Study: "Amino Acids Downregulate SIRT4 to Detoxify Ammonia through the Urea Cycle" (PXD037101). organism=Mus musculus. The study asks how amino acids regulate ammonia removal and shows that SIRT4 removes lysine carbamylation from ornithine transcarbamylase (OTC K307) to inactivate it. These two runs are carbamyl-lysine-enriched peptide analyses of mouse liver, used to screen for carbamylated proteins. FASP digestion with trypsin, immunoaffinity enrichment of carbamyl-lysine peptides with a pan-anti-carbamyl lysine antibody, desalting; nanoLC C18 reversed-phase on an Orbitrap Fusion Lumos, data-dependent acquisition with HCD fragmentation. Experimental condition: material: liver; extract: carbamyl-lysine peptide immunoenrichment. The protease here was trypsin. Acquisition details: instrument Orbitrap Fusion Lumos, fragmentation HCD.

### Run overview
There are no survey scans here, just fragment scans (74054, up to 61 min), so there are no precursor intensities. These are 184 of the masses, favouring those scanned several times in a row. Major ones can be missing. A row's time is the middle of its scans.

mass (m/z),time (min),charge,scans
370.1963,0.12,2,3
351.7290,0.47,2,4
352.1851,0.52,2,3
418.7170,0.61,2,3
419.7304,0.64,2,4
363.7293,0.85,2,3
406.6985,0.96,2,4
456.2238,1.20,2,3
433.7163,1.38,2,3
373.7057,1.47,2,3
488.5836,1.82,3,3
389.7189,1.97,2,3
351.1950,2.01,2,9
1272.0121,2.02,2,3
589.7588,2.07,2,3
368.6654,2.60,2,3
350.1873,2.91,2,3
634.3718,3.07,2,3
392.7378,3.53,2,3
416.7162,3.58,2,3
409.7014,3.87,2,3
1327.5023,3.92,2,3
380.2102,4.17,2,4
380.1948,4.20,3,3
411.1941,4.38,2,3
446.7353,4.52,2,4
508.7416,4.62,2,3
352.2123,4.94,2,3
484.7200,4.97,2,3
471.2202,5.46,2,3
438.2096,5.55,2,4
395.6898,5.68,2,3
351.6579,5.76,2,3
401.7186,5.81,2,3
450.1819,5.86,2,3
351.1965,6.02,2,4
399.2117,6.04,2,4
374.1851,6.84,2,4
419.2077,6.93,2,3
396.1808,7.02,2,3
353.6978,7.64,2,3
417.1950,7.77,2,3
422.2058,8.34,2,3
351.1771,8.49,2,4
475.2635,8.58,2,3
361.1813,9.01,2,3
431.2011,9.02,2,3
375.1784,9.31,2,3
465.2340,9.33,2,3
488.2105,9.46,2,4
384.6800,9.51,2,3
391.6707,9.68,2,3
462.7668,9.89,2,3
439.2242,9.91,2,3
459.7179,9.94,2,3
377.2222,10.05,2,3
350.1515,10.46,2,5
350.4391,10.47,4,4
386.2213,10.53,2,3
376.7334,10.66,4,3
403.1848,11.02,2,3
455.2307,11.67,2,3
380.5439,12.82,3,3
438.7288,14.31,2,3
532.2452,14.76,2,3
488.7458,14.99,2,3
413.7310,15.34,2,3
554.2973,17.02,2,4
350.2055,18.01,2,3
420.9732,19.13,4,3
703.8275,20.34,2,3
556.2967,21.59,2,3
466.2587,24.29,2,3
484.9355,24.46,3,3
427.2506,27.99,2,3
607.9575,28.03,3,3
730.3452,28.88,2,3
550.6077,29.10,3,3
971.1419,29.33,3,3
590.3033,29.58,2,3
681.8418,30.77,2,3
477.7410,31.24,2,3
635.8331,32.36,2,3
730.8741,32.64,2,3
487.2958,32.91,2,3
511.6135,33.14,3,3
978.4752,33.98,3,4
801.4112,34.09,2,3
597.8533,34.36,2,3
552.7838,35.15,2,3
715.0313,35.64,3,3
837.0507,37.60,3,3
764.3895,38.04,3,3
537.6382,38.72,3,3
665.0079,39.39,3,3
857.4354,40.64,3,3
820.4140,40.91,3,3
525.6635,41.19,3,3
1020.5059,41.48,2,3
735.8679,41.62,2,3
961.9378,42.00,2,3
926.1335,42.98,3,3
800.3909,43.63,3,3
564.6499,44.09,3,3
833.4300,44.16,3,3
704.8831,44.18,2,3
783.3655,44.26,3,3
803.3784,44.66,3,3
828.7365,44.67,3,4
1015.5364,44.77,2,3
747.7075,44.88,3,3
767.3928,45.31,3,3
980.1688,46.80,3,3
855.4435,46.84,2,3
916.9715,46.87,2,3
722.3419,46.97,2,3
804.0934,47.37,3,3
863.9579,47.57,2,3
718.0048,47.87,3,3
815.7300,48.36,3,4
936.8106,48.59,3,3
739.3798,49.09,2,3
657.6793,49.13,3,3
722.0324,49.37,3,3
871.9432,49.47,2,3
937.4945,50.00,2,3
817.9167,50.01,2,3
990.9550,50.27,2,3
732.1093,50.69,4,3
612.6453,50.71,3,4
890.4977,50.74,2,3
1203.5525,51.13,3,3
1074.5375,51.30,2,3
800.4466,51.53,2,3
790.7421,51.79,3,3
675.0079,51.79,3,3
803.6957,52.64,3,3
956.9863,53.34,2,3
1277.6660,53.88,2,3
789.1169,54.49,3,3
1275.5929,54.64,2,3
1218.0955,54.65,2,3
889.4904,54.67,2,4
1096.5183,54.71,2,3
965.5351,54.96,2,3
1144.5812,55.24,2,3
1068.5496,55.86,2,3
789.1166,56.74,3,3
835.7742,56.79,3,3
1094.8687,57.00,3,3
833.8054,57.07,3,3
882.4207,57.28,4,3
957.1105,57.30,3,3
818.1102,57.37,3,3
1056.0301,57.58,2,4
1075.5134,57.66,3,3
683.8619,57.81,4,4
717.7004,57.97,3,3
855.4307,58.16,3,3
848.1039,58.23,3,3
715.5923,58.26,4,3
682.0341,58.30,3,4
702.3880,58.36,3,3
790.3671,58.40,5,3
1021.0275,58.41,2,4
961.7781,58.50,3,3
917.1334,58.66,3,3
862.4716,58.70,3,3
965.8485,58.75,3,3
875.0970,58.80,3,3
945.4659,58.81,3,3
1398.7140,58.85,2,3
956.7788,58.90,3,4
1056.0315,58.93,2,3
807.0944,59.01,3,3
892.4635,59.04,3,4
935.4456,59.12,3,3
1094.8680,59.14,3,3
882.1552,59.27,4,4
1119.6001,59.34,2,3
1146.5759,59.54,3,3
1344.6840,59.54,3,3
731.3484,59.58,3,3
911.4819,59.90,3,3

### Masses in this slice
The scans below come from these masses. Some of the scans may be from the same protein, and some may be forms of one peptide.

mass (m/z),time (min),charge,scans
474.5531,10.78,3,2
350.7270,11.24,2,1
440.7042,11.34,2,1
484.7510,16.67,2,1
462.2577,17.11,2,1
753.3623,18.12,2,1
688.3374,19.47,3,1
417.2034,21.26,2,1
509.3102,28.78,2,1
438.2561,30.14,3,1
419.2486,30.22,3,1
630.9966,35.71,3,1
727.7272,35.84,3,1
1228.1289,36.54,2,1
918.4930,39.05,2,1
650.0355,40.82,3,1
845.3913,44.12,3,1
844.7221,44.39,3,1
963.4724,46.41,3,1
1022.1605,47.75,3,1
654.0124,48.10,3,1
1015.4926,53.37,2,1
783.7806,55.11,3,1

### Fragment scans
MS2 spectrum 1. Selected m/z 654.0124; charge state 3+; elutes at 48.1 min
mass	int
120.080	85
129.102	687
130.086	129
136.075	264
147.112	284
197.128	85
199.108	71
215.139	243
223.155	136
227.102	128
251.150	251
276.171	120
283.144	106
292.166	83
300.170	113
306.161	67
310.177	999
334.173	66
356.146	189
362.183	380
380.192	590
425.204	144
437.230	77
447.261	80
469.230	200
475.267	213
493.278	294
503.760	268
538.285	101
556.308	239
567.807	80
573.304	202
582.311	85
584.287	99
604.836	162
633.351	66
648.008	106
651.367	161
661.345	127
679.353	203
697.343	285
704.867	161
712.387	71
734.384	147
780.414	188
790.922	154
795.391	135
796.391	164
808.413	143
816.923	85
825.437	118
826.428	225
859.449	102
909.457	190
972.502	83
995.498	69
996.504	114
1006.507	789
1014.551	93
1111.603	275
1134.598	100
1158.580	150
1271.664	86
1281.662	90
Top candidate: EIHLWFKPEELIDYK (0.99)
From: Nucleoside diphosphate kinase (Nme1nme2, E9PZF0)
Labelled peaks: F immonium at 120.080; y1-H2O at 129.102; y1-NH3 at 130.086; Y immonium at 136.075; y1 at 147.112; int(PE-CO) at 199.108; a2 at 215.139; int(IH-CO) at 223.155; int(PE) at 227.102; int(IH) at 251.150; int(FK) at 276.171; y2-H2O at 292.166; int(LW) at 300.170; y2 at 310.177; int(PEE) at 356.146; b3-H2O at 362.183; b3 at 380.192; y3 at 425.204; int(HLW) at 437.230; int(PEEL) at 469.230; b4-H2O at 475.267; b4 at 493.278; y8^2 at 503.760; y4 at 538.285; y9^2 at 567.807; y13^3 at 573.304; int(PEELI) at 582.311; y5-H2O at 633.351; prec-H2O^3 at 648.008; y5 at 651.367; b5-H2O at 661.345; b5 at 679.353; int(PEELID) at 697.343; y11^2 at 734.384; y6 at 780.414; y12^2 at 790.922; b6-H2O at 808.413; b13-H2O^2 at 816.923; b6 at 826.428; y13^2 at 859.449; y7 at 909.457; y8 at 1006.507; y9 at 1134.598; y10 at 1281.662

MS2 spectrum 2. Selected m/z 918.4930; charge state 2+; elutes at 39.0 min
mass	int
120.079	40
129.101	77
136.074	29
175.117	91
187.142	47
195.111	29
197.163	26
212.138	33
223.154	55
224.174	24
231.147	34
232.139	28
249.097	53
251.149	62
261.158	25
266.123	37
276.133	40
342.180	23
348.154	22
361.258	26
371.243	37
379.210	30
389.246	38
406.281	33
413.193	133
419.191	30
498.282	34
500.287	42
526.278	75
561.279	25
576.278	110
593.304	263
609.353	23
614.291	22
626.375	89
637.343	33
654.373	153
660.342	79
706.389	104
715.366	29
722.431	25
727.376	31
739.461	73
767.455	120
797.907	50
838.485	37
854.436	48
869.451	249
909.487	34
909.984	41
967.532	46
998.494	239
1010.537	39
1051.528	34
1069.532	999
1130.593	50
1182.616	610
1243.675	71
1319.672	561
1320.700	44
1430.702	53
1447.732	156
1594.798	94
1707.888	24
Top candidate: KLFQHIAEYLPSYAR (0.99)
From: Long-chain fatty acid transport protein 2 (Slc27a2, O35488)
Labelled peaks: F immonium at 120.079; Y immonium at 136.074; y1 at 175.117; int(HI-CO) at 223.154; b2-H2O at 224.174; int(HI) at 251.149; int(LF) at 261.158; int(QH) at 266.123; int(FQ) at 276.133; int(PSY) at 348.154; a3 at 361.258; b3-H2O at 371.243; int(QHI) at 379.210; int(FQH) at 413.193; int(PSYA) at 419.191; b4-NH3 at 500.287; int(LFQH) at 526.278; y5-NH3 at 576.278; y5 at 593.304; a5 at 626.375; b5-NH3 at 637.343; b5 at 654.373; y11^2 at 660.342; y6 at 706.389; y12-H2O^2 at 715.366; a6 at 739.461; b6 at 767.455; y13^2 at 797.907; b7 at 838.485; y14^2 at 854.436; y7 at 869.451; prec-H2O^2 at 909.487; prec-NH3^2 at 909.984; b8 at 967.532; y8 at 998.494; y9-H2O at 1051.528; y9 at 1069.532; b9 at 1130.593; y10 at 1182.616; b10 at 1243.675; y11 at 1319.672; y12-NH3 at 1430.702; y12 at 1447.732; y13 at 1594.798; y14 at 1707.888

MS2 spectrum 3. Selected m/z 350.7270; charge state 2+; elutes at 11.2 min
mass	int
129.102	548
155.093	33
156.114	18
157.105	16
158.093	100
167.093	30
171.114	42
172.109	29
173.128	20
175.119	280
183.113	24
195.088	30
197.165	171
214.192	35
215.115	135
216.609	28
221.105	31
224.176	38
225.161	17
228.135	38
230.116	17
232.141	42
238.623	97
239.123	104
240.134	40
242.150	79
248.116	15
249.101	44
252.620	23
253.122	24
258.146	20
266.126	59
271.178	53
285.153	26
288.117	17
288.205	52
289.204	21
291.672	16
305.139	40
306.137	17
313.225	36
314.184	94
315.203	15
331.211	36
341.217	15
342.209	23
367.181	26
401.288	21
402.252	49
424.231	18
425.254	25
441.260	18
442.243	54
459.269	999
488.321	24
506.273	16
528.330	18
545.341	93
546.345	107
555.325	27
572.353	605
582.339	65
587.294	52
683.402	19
Top candidate: KIGAVGR (0.99)
From: Long-chain fatty acid transport protein 2 (Slc27a2, O35488)
Labelled peaks: y1-NH3 at 158.093; int(IG) at 171.114; y1 at 175.119; a2 at 214.192; y2-NH3 at 215.115; b2-H2O at 224.176; b2-NH3 at 225.161; int(GAV) at 228.135; y2 at 232.141; int(IGA) at 242.150; y3-NH3 at 314.184; y3 at 331.211; int(IGAV) at 341.217; y5-NH3 at 442.243; y5 at 459.269; y6-NH3 at 555.325; y6 at 572.353

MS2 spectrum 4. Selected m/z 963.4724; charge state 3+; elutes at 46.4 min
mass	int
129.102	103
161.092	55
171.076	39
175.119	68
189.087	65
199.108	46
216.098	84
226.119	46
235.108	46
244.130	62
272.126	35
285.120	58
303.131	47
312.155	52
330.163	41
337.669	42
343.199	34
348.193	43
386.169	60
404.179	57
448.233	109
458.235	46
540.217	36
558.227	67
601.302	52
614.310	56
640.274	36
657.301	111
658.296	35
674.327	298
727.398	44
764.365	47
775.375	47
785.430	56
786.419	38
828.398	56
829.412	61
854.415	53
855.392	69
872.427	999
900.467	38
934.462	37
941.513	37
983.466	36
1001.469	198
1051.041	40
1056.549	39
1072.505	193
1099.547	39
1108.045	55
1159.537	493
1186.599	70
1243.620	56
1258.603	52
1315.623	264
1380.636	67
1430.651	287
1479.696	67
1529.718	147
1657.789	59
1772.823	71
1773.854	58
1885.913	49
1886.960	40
Top candidate: TSNTNGVDTILDKVDGVSAEPTPESWR (0.99)
From: Long-chain fatty acid transport protein 2 (Slc27a2, O35488)
Labelled peaks: a2 at 161.092; b2-H2O at 171.076; y1 at 175.119; b2 at 189.087; int(PT) at 199.108; int(NT) at 216.098; int(DK) at 244.130; int(GVD) at 272.126; b3-H2O at 285.120; b3 at 303.131; y5^2 at 337.669; int(DKV) at 343.199; b4-H2O at 386.169; b4 at 404.179; y3 at 448.233; y5-NH3 at 657.301; y5 at 674.327; y6 at 775.375; y15^2 at 829.412; y7-H2O at 854.415; y7-NH3 at 855.392; y7 at 872.427; y17-H2O^2 at 934.462; y8-H2O at 983.466; y8 at 1001.469; y9 at 1072.505; b22^2 at 1108.045; y10 at 1159.537; y11 at 1258.603; y12 at 1315.623; y13 at 1430.651; y14 at 1529.718; y16 at 1772.823; y17 at 1885.913

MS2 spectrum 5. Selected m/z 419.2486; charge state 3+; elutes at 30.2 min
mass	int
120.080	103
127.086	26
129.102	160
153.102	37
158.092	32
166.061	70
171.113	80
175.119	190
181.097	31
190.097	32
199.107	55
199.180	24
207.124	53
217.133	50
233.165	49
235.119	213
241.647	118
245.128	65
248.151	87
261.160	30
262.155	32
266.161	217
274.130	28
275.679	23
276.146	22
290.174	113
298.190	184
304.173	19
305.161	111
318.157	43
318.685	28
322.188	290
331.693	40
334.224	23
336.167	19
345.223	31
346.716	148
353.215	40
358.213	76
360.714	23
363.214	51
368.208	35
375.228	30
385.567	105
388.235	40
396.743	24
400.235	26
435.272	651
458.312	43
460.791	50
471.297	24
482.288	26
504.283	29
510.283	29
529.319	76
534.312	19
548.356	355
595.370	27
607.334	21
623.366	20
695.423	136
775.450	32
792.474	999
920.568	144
Top candidate: TPHKPFLLFR (0.99)
From: Long-chain fatty acid transport protein 2 (Slc27a2, O35488)
Labelled peaks: F immonium at 120.080; y1-NH3 at 158.092; a2 at 171.113; y1 at 175.119; b2-H2O at 181.097; b2 at 199.107; int(PH-CO) at 207.124; int(PF-CO) at 217.133; int(FL-CO) at 233.165; int(PH) at 235.119; int(PF) at 245.128; int(FL) at 261.160; int(HK) at 266.161; y2-NH3 at 305.161; b3-H2O at 318.157; y2 at 322.188; b3 at 336.167; y8^3 at 353.215; int(PFL) at 358.213; int(PHK) at 363.214; y9^3 at 385.567; y6^2 at 396.743; y3 at 435.272; y7^2 at 460.791; int(PFLL) at 471.297; int(HKPF) at 510.283; y8^2 at 529.319; y4 at 548.356; int(PHKPF) at 607.334; y5 at 695.423; y6-NH3 at 775.450; y6 at 792.474; y7 at 920.568

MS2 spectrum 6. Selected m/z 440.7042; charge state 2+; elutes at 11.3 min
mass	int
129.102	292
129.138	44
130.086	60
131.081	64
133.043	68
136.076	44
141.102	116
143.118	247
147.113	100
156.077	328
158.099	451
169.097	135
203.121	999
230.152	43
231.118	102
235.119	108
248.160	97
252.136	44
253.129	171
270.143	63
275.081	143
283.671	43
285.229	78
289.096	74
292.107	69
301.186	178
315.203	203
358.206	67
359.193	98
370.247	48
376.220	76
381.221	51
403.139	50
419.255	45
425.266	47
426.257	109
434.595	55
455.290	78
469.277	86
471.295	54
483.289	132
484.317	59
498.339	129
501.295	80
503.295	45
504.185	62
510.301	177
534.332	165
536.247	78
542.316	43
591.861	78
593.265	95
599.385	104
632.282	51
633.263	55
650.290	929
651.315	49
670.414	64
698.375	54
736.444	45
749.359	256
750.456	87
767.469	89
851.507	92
Top candidate: MVGGC(cam)QTK (0.99)
From: Leucine-rich repeat-containing protein 47 (Lrrc47, Q505F5)
Labelled peaks: y1-H2O at 129.102; y1-NH3 at 130.086; C(cam) immonium at 133.043; y1 at 147.113; a2 at 203.121; y2-H2O at 230.152; b2 at 231.118; y2 at 248.160; int(GGC(cam)) at 275.081; y3-H2O at 358.206; y3-NH3 at 359.193; y3 at 376.220; int(GGC(cam)Q) at 403.139; y4 at 536.247; y5 at 593.265; y6-H2O at 632.282; y6-NH3 at 633.263; y6 at 650.290; y7 at 749.359

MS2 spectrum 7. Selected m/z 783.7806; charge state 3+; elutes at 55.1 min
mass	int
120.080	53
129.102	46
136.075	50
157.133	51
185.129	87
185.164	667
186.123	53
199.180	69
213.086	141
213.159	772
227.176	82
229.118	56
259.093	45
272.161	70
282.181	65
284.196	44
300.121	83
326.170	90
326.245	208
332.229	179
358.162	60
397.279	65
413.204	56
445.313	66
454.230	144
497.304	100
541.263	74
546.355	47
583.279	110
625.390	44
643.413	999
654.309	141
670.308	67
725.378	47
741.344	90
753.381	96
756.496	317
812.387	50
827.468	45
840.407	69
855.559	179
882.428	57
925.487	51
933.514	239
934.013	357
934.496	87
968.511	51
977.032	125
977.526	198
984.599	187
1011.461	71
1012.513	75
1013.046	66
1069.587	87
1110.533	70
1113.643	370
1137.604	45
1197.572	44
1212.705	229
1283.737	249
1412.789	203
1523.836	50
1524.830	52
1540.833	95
Top candidate: VLLASPDLQEAVEEVLPTLK(cam)K (0.70)
From: Long-chain fatty acid transport protein 2 (Slc27a2, O35488), if the peptide is right
Labelled peaks: y1-H2O at 129.102; int(LA-CO) at 157.133; int(LA) at 185.129; a2 at 185.164; int(LL-CO) at 199.180; int(PD) at 213.086; b2 at 213.159; int(LL) at 227.176; int(DL) at 229.118; int(EE) at 259.093; int(LAS) at 272.161; int(PDL) at 326.170; b3 at 326.245; y2 at 332.229; b4 at 397.279; y3 at 445.313; int(PTLK(cam)) at 497.304; y4 at 546.355; y5-H2O at 625.390; y5 at 643.413; int(PDLQEA) at 654.309; y6 at 756.496; y14^2 at 827.468; y7 at 855.559; y16^2 at 933.514; y16^2 iso1 at 934.013; y17-NH3^2 at 968.511; y17^2 at 977.032; y17^2 iso1 at 977.526; y8 at 984.599; y9 at 1113.643; b11 at 1137.604; y10 at 1212.705; y11 at 1283.737; y12 at 1412.789; y13-NH3 at 1523.836; y13-NH3 iso1 at 1524.830; y13 at 1540.833

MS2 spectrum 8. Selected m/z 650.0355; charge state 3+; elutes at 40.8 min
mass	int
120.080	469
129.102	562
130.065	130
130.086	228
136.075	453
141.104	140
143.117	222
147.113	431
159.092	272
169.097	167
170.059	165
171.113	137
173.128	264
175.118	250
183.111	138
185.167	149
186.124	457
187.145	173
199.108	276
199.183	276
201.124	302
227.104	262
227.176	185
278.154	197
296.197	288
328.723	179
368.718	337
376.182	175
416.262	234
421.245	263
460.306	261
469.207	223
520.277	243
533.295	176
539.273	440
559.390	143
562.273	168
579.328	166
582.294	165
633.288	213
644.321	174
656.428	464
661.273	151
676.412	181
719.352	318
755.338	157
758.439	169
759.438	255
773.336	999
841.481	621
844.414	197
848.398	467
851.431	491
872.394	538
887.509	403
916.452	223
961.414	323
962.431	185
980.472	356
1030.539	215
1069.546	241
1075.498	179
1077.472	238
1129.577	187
Top candidate: not identified

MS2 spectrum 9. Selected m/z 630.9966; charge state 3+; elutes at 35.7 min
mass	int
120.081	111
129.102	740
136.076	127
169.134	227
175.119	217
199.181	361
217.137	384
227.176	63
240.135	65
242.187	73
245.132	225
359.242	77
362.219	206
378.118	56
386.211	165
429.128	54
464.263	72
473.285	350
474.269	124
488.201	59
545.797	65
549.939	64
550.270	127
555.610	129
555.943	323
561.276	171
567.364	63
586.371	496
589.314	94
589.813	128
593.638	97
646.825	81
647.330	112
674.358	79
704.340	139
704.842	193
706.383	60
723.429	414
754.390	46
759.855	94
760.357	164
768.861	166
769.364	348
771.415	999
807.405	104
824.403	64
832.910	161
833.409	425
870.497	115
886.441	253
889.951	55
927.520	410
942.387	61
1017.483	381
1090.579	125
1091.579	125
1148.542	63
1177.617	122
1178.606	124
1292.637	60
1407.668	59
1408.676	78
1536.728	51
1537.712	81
Top candidate: LLKEDDSYGFHLNAIR (0.99)
From: Na(+)/H(+) exchange regulatory cofactor NHE-RF3 (Pdzk1, Q9JIL4)
Labelled peaks: F immonium at 120.081; Y immonium at 136.076; b3-H2O^2 at 169.134; y1 at 175.119; a2 at 199.181; b2 at 227.176; int(LK) at 242.187; y3 at 359.242; y6^2 at 362.219; y8^2 at 464.263; y4 at 473.285; int(KEDD) at 488.201; y9^2 at 545.797; y14^3 at 555.610; y5 at 586.371; y10^2 at 589.314; y10^2 iso1 at 589.813; y11^2 at 646.825; y11^2 iso1 at 647.330; y12^2 at 704.340; y12^2 iso1 at 704.842; y6 at 723.429; y13-H2O^2 at 759.855; y13-H2O^2 iso1 at 760.357; y13^2 at 768.861; y14-NH3^2 at 824.403; y14^2 at 832.910; y7 at 870.497; y8 at 927.520; y9 at 1090.579; y9 iso1 at 1091.579; y10 at 1177.617; y11 at 1292.637; y12 at 1407.668; y12 iso1 at 1408.676; y13 at 1536.728

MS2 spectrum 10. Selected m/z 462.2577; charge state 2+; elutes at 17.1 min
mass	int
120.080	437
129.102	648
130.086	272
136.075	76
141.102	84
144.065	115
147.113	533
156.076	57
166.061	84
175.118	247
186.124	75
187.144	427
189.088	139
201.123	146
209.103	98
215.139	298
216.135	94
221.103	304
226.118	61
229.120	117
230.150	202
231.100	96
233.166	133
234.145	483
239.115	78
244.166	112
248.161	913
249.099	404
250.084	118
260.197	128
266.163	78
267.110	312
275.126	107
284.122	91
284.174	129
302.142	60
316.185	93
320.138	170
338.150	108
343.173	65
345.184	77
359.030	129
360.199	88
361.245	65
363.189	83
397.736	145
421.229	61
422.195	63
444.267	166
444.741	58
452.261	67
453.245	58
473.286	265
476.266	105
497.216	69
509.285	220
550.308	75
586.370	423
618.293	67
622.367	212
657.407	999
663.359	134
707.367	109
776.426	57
Top candidate: EHALLNAR (0.99)
From: Activating signal cointegrator 1 complex subunit 3 (Ascc3, E9PZJ8)
Labelled peaks: y1 at 175.118; b4^2 at 226.118; a2 at 239.115; b2-H2O at 249.099; b2 at 267.110; b3-H2O at 320.138; b3 at 338.150; y3-NH3 at 343.173; y3 at 360.199; y7^2 at 397.736; prec-H2O^2 at 453.245; y4 at 473.286; y5 at 586.370; y6 at 657.407

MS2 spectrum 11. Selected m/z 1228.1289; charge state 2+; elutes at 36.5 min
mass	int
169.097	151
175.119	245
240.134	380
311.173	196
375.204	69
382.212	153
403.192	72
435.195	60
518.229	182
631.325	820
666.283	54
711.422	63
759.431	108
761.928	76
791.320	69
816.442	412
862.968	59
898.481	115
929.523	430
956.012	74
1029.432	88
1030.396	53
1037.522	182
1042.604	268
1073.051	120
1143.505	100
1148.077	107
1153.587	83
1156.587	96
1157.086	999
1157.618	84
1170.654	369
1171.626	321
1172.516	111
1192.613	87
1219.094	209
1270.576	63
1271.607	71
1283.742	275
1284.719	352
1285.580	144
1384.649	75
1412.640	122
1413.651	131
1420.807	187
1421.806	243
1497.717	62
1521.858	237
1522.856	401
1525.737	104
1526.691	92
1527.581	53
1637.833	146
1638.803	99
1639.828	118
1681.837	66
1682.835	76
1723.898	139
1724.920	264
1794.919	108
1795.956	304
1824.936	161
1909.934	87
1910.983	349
Top candidate: AAPAAYDASDTHLQILGKPVMER with an M+1 precursor (0.99)
From: Guanidinoacetate N-methyltransferase (Gamt, O35969)
Labelled peaks: int(AP) at 169.097; y1 at 175.119; b3 at 240.134; b4 at 311.173; b5 at 382.212; y3 at 435.195; y5 at 631.325; y6 at 759.431; y7 at 816.442; y8 at 929.523; y9 at 1042.604; y21-NH3^2 at 1148.077; y21^2 at 1156.587; y21^2 iso1 at 1157.086; y10 at 1170.654; prec-NH3^2 at 1219.094; y11 at 1283.742; a14 at 1384.649; b14 at 1412.640; b14 iso1 at 1413.651; y12 at 1420.807; y12 iso1 at 1421.806; y13 at 1521.858; y13 iso1 at 1522.856; b15 at 1525.737; b16 at 1638.803; y15 at 1723.898; y16 at 1794.919

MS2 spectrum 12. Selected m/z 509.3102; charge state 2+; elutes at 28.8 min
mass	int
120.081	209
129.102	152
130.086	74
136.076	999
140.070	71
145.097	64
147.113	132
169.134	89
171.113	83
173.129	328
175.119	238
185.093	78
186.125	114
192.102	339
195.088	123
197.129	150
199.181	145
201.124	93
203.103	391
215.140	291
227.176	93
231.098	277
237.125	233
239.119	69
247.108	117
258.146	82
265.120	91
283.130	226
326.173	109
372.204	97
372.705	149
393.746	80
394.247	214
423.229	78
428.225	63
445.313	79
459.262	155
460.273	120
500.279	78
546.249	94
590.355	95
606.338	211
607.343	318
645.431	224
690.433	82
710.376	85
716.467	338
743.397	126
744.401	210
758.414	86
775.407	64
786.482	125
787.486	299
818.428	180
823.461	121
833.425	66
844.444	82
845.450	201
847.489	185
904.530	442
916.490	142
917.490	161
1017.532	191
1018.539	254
Top candidate: IGMASLK(cam)IK (0.40)
From: Long-chain fatty acid transport protein 2 (Slc27a2, O35488), if the peptide is right
Labelled peaks: y1-H2O at 129.102; y1-NH3 at 130.086; y1 at 147.113; b2 at 171.113; y3 at 445.313; y5 at 645.431; y6 at 716.467; b7 at 758.414; y8 at 904.530

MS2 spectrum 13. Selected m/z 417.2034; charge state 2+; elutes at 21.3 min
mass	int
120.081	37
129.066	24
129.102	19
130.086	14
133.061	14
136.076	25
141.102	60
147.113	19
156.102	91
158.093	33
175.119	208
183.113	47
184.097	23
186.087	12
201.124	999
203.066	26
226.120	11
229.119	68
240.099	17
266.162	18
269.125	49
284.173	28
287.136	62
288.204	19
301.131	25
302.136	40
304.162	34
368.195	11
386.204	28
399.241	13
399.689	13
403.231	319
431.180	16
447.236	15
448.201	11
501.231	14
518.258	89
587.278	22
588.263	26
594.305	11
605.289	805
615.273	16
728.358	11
Top candidate: DISDVER (0.99)
From: Inorganic pyrophosphatase (Ppa1, Q9D819)
Labelled peaks: y1-NH3 at 158.093; y1 at 175.119; a2 at 201.124; int(SD) at 203.066; b2 at 229.119; y2-NH3 at 287.136; int(SDV) at 302.136; y2 at 304.162; y3-NH3 at 386.204; y3 at 403.231; b4 at 431.180; y4-NH3 at 501.231; y4 at 518.258; y5-H2O at 587.278; y5-NH3 at 588.263; y5 at 605.289

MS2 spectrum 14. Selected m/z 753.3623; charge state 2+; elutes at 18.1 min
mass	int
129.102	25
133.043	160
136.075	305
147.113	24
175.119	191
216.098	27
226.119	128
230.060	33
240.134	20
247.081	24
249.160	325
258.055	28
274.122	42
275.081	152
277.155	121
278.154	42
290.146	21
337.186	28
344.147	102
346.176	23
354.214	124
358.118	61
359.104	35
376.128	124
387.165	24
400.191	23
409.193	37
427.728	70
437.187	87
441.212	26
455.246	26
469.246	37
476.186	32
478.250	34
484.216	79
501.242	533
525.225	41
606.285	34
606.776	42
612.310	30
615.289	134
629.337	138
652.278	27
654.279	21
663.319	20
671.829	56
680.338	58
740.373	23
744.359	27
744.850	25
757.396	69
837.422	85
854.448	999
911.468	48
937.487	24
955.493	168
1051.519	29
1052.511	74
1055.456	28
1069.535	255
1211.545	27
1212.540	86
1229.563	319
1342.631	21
Top candidate: YLC(cam)NTPQKPNDR (0.99)
From: Long-chain fatty acid transport protein 2 (Slc27a2, O35488)
Labelled peaks: C(cam) immonium at 133.043; Y immonium at 136.075; y1 at 175.119; int(NT) at 216.098; int(PQ) at 226.119; a2 at 249.160; int(LC(cam)) at 274.122; int(C(cam)N) at 275.081; b2 at 277.155; y2 at 290.146; int(PQK) at 354.214; int(C(cam)NT-H2O) at 358.118; int(C(cam)NT) at 376.128; y3-NH3 at 387.165; a3 at 409.193; y7^2 at 427.728; b3 at 437.187; int(NTPQ) at 441.212; y8-H2O^2 at 469.246; y8^2 at 478.250; y4-NH3 at 484.216; y4 at 501.242; y10-H2O^2 at 606.285; y10-NH3^2 at 606.776; y5-NH3 at 612.310; y10^2 at 615.289; y5 at 629.337; b5 at 652.278; y11-NH3^2 at 663.319; y11^2 at 671.829; int(PQKPND) at 680.338; y6-NH3 at 740.373; prec-H2O^2 at 744.359; prec-NH3^2 at 744.850; y6 at 757.396; y7-NH3 at 837.422; y7 at 854.448; y8-H2O at 937.487; y8 at 955.493; y9-H2O at 1051.519; y9-NH3 at 1052.511; y9 at 1069.535; y10-H2O at 1211.545; y10-NH3 at 1212.540; y10 at 1229.563

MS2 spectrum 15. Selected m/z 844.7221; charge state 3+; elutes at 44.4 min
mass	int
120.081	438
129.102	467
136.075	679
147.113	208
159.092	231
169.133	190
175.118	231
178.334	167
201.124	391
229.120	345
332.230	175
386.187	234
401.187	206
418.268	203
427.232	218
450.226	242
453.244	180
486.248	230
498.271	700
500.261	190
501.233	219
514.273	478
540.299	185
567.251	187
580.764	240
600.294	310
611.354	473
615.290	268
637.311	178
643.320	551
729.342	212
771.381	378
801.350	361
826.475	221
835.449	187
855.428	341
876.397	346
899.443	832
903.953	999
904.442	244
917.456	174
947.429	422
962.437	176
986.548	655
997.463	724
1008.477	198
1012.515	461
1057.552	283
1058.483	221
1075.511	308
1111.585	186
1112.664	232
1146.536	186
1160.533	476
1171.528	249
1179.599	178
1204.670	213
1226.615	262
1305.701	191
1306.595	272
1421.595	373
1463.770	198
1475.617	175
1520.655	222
Top candidate: M(ox)LS(-h2o)LAEQQLVDC(cam)AQAFNNHGC(cam)K (0.25); alternatively M(ox)LSLAE(-h2o)QQLVDC(cam)AQAFNNHGC(cam)K (0.10)
Same sequence; the site is what is uncertain.
From: Pro-cathepsin H (Ctsh, P49935), if the peptide is right
Labelled peaks (top candidate): F immonium at 120.081; y1 at 147.113; y4 at 501.233; b5 at 514.273; b6 at 643.320; b7 at 771.381; y7 at 876.397; b8 at 899.443; y8 at 947.429; b9 at 1012.515; b10 at 1111.585; y10 at 1146.536; b11 at 1226.615; y12 at 1421.595; y13 at 1520.655

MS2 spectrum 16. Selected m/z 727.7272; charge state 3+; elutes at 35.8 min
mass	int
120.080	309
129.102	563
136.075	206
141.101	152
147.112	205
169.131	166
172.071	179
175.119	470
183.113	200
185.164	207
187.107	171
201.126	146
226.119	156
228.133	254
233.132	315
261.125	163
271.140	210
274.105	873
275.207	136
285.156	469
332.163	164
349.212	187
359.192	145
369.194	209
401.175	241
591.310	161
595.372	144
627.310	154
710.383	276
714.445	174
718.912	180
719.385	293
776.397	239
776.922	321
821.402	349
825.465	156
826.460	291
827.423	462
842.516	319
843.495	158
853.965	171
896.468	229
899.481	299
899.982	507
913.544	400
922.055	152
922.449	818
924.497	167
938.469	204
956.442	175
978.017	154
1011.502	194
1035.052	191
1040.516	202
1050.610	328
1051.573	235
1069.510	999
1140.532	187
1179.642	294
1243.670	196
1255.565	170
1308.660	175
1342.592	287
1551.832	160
Top candidate: INGVFVDKEEHAQVVELVR (0.99)
From: Na(+)/H(+) exchange regulatory cofactor NHE-RF3 (Pdzk1, Q9JIL4)
Labelled peaks: F immonium at 120.080; y1 at 175.119; b2 at 228.133; int(NGV) at 271.140; b3 at 285.156; y6-NH3^2 at 349.212; y12-NH3^2 at 710.383; y6 at 714.445; y13^2 at 776.397; y7 at 842.516; y15^2 at 899.481; y15^2 iso1 at 899.982; y8 at 913.544; y9 at 1050.610; y10 at 1179.642; y13 at 1551.832

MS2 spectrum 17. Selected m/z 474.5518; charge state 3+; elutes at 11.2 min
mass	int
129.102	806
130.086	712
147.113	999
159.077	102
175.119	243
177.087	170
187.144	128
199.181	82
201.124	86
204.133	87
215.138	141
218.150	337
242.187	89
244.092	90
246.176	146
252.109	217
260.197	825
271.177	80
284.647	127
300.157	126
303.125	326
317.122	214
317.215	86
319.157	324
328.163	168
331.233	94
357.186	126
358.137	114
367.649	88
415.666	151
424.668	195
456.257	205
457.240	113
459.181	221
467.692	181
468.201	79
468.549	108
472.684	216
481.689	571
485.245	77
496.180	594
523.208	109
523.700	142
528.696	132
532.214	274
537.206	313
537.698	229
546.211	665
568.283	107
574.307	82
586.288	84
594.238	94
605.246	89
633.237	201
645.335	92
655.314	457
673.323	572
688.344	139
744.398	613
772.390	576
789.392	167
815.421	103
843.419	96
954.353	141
Top candidate: HNEDHTNNELAK (0.99)
From: Activating signal cointegrator 1 complex subunit 3 (Ascc3, E9PZJ8)
Labelled peaks: y1-H2O at 129.102; y1-NH3 at 130.086; y1 at 147.113; y2-NH3 at 201.124; y2 at 218.150; int(NE) at 244.092; b2 at 252.109; b5^2 at 317.122; y3 at 331.233; int(NNE) at 358.137; b6^2 at 367.649; b7-H2O^2 at 415.666; b7^2 at 424.668; int(TNNE) at 459.181; prec-H2O^3 at 468.549; b8-H2O^2 at 472.684; b8^2 at 481.689; b4 at 496.180; b9-H2O^2 at 537.206; b9-NH3^2 at 537.698; b9^2 at 546.211; b10-NH3^2 at 594.238; a5 at 605.246; b5 at 633.237; y7-NH3 at 772.390

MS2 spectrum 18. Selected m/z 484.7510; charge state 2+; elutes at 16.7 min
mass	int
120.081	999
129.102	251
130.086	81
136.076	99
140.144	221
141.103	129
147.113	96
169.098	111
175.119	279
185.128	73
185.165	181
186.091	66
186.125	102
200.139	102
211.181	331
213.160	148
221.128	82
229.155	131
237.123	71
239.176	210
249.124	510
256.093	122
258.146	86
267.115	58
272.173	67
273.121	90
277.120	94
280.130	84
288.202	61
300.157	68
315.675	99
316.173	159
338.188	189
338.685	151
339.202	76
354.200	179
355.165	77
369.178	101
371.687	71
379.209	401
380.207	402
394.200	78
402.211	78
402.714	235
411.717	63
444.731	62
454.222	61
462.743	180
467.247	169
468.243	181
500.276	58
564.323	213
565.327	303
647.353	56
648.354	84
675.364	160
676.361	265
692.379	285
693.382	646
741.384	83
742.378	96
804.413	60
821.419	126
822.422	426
Top candidate: FEQK(cam)GFR (0.75)
From: Nucleoside diphosphate kinase (Nme1nme2, E9PZF0) (or a close relative), if the peptide is right
Labelled peaks: F immonium at 120.081; y1 at 175.119; a2 at 249.124; b2 at 277.120; y5-NH3^2 at 338.188; y3 at 379.209; y6-H2O^2 at 402.211; y4 at 564.323; y5-NH3 at 675.364; y5 at 692.379; y6-NH3 at 804.413; y6 at 821.419

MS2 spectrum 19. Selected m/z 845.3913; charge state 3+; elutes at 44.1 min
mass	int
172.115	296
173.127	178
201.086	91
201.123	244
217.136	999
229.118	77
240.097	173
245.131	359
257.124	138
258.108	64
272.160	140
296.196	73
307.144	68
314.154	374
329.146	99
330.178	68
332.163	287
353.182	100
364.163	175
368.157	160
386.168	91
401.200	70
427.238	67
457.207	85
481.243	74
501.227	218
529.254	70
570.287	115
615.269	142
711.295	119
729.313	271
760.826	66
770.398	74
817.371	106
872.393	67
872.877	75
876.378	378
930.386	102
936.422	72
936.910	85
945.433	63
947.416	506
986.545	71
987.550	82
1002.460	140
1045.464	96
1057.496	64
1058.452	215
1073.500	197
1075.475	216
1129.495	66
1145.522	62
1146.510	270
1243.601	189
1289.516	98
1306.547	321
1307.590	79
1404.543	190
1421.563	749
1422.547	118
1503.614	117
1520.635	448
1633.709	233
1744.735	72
Top candidate: MLSLAEQQLVDC(cam)AQAFNNHGC(cam)K (0.99)
From: Pro-cathepsin H (Ctsh, P49935)
Labelled peaks: int(LS-CO) at 173.127; int(AE) at 201.086; int(LS) at 201.123; a2 at 217.136; int(EQ-H2O) at 240.097; b2 at 245.131; int(QQ) at 257.124; int(EQ) at 258.108; int(SLA) at 272.160; y2 at 307.144; b3-H2O at 314.154; int(AEQ) at 329.146; b3 at 332.163; y3 at 364.163; int(EQQ-H2O) at 368.157; int(EQQ) at 386.168; int(SLAE) at 401.200; b4-H2O at 427.238; int(AEQQ) at 457.207; y4 at 501.227; y5 at 615.269; y12^2 at 711.295; y6 at 729.313; y13^2 at 760.826; y14^2 at 817.371; y15-H2O^2 at 872.393; y15-NH3^2 at 872.877; y7 at 876.378; y8-NH3 at 930.386; y16-H2O^2 at 936.422; y16-NH3^2 at 936.910; y16^2 at 945.433; y8 at 947.416; y18^2 at 1045.464; y9-NH3 at 1058.452; y9 at 1075.475; y10-NH3 at 1129.495; y20^2 at 1145.522; y10 at 1146.510; y11-NH3 at 1289.516; y11 at 1306.547; y12-NH3 at 1404.543; y12 at 1421.563; y13-NH3 at 1503.614; y13 at 1520.635; y14 at 1633.709; y15-NH3 at 1744.735

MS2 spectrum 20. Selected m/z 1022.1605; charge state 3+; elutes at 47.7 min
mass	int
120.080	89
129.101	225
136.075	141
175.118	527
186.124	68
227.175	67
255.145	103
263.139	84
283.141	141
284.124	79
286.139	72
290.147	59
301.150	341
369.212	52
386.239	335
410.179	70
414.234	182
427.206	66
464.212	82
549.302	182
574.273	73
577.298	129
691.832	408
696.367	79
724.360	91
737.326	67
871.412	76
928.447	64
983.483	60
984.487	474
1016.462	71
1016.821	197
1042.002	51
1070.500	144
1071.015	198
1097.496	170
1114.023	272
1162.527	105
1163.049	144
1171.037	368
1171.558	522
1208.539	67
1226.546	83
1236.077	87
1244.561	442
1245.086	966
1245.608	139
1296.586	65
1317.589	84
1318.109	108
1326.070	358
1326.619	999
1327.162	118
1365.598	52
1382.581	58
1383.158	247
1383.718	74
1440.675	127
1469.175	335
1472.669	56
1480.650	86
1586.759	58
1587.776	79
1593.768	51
Top candidate: KGDIYFNSGDLLMIDRENFVYFHDR (0.99)
From: Long-chain fatty acid transport protein 2 (Slc27a2, O35488)
Labelled peaks: F immonium at 120.080; Y immonium at 136.075; y1 at 175.118; b2 at 186.124; int(LL) at 227.175; int(VY) at 263.139; b3-H2O at 283.141; b3-NH3 at 284.124; int(GDI) at 286.139; y2 at 290.147; b3 at 301.150; a4 at 386.239; y3-NH3 at 410.179; b4 at 414.234; y3 at 427.206; a5 at 549.302; y4 at 574.273; b5 at 577.298; y10^2 at 691.832; a6 at 696.367; b6 at 724.360; y5 at 737.326; y13^2 at 871.412; y7 at 983.483; b17^2 at 984.487; y16^2 at 1042.002; y17^2 at 1070.500; b10 at 1097.496; y18^2 at 1114.023; y19-NH3^2 at 1162.527; y19^2 at 1171.037; y9-H2O at 1208.539; y9 at 1226.546; y20-NH3^2 at 1236.077; y21-NH3^2 at 1317.589; y11-NH3 at 1480.650; y12-NH3 at 1593.768

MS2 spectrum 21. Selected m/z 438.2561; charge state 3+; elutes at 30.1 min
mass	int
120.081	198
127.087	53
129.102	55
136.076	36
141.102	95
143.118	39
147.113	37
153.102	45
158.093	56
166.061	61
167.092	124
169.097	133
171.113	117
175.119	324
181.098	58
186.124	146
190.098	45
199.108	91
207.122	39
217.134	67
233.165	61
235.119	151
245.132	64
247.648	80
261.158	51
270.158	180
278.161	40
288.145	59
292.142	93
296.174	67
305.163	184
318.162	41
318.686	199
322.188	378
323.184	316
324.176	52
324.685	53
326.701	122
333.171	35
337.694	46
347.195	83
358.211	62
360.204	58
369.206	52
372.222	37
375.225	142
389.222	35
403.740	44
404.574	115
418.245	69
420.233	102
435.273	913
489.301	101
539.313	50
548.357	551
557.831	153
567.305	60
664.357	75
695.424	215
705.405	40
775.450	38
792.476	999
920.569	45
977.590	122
Against scan 5, the neutral mass is about 57.02 Da heavier. The peaks in common include scan 5's b2, y1, y2, y3, y4, y5 and y6. Shifted by that mass, divided by the ion's charge: that scan's y7 to 977.590, y7^2 to 489.301, y8^2 to 557.831, y8^3 to 372.222, y9^3 to 404.574.
Top candidate: TPHK(cam)PFLLFR (0.90)
From: Long-chain fatty acid transport protein 2 (Slc27a2, O35488)
Labelled peaks: F immonium at 120.081; y1-NH3 at 158.093; a2 at 171.113; y1 at 175.119; b2-H2O at 181.098; b2 at 199.108; int(PH-CO) at 207.122; int(FL-CO) at 233.165; int(PH) at 235.119; int(FL) at 261.158; y2-NH3 at 305.163; y2 at 322.188; int(HK(cam)) at 323.184; int(PFL) at 358.211; y8^3 at 372.222; y9^3 at 404.574; y3-NH3 at 418.245; int(PHK(cam)) at 420.233; y3 at 435.273; y7^2 at 489.301; y4 at 548.357; y8^2 at 557.831; int(HK(cam)PF) at 567.305; int(PHK(cam)PF) at 664.357; y5 at 695.424; y6-NH3 at 775.450; y6 at 792.476; y7 at 977.590

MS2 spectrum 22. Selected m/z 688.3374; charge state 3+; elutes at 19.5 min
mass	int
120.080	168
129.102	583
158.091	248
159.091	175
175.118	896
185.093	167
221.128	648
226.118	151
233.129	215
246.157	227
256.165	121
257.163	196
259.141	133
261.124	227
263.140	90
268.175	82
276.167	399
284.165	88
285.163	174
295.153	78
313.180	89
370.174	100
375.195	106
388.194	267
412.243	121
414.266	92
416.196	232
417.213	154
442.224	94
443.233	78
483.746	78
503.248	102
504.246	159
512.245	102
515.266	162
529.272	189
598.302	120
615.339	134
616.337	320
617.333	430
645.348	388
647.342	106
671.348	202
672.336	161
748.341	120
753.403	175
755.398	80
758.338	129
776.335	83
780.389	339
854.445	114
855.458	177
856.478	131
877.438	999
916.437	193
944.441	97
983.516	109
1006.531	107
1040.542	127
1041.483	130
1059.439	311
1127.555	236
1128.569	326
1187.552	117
Top candidate: no peptide assigned

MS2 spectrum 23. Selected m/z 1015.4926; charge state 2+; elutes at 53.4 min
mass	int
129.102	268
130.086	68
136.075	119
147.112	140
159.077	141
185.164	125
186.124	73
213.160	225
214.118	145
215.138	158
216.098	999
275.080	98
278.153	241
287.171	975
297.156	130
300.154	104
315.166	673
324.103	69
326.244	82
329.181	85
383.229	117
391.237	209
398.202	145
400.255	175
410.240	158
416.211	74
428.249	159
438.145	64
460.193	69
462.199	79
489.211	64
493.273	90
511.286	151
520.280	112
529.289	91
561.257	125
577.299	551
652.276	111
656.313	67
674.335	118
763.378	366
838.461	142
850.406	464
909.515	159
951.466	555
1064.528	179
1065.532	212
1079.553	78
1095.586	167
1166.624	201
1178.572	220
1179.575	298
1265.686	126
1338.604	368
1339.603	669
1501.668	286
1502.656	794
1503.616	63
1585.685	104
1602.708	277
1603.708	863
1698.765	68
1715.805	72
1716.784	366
Top candidate: TGGVLTYC(cam)NLTSWGELMK (0.99)
From: Guanidinoacetate N-methyltransferase (Gamt, O35969)
Labelled peaks: y1-H2O at 129.102; y1-NH3 at 130.086; Y immonium at 136.075; y1 at 147.112; b2 at 159.077; int(VL-CO) at 185.164; int(VL) at 213.160; int(GGV) at 214.118; int(LT) at 215.138; b3 at 216.098; int(C(cam)N) at 275.080; y2 at 278.153; a4 at 287.171; b4-H2O at 297.156; int(GEL) at 300.154; b4 at 315.166; int(YC(cam)) at 324.103; int(NLT) at 329.181; y3 at 391.237; a5 at 400.255; b5-H2O at 410.240; int(NLTS) at 416.211; b5 at 428.249; int(YC(cam)N) at 438.145; int(C(cam)NLT) at 489.211; b6-H2O at 511.286; y4 at 520.280; b6 at 529.289; y5 at 577.299; y6 at 763.378; y7 at 850.406; y8 at 951.466; y9 at 1064.528; y9 iso1 at 1065.532; y10 at 1178.572; y10 iso1 at 1179.575; y11 at 1338.604; y12 at 1501.668; y13-NH3 at 1585.685; y13 at 1602.708; y14-NH3 at 1698.765; y14 at 1715.805

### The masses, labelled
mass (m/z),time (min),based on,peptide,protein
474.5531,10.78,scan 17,HNEDHTNNELAK,Ascc3
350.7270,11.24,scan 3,KIGAVGR,Slc27a2
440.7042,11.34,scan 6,MVGGC(cam)QTK,Lrrc47
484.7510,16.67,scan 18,FEQK(cam)GFR (uncertain),"Nme1nme2 (or a close relative), if the peptide is right"
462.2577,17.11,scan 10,EHALLNAR,Ascc3
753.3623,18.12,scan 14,YLC(cam)NTPQKPNDR,Slc27a2
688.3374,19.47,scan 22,unassigned,-
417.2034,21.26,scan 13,DISDVER,Ppa1
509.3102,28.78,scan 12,IGMASLK(cam)IK (only a guess),"Slc27a2, if the peptide is right"
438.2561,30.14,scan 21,TPHK(cam)PFLLFR,Slc27a2
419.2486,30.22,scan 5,TPHKPFLLFR,Slc27a2
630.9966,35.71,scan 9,LLKEDDSYGFHLNAIR,Pdzk1
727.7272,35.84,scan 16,INGVFVDKEEHAQVVELVR,Pdzk1
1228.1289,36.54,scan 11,AAPAAYDASDTHLQILGKPVMER with an M+1 precursor,Gamt
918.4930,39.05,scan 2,KLFQHIAEYLPSYAR,Slc27a2
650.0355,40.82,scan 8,unassigned,-
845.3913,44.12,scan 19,MLSLAEQQLVDC(cam)AQAFNNHGC(cam)K,Ctsh
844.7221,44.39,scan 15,M(ox)LS(-h2o)LAEQQLVDC(cam)AQAFNNHGC(cam)K (only a guess),"Ctsh, if the peptide is right"
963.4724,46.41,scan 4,TSNTNGVDTILDKVDGVSAEPTPESWR,Slc27a2
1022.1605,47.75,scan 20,KGDIYFNSGDLLMIDRENFVYFHDR,Slc27a2
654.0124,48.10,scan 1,EIHLWFKPEELIDYK,Nme1nme2
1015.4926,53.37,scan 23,TGGVLTYC(cam)NLTSWGELMK,Gamt
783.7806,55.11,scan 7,VLLASPDLQEAVEEVLPTLK(cam)K (uncertain),"Slc27a2, if the peptide is right"

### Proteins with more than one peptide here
- Scans 2, 3, 4, 5, 14, 20 and 21: 6 peptides of Long-chain fatty acid transport protein 2 (Slc27a2, O35488). These scans cover residues 66-75, 185-211, 318-329, 377-383, 456-480 and 541-555 of its 620 residues. Scans 7 and 12 may belong here too.
- Scans 9 and 16: 2 peptides of Na(+)/H(+) exchange regulatory cofactor NHE-RF3 (Pdzk1, Q9JIL4). These scans cover residues 58-76 and 381-396 of its 519 residues.
- Scans 10 and 17: 2 peptides of Activating signal cointegrator 1 complex subunit 3 (Ascc3, E9PZJ8). These scans cover residues 378-385 and 1863-1874 of its 2198 residues.
- Scans 11 and 23: 2 peptides of Guanidinoacetate N-methyltransferase (Gamt, O35969). These scans cover residues 22-44 and 162-179 of its 236 residues.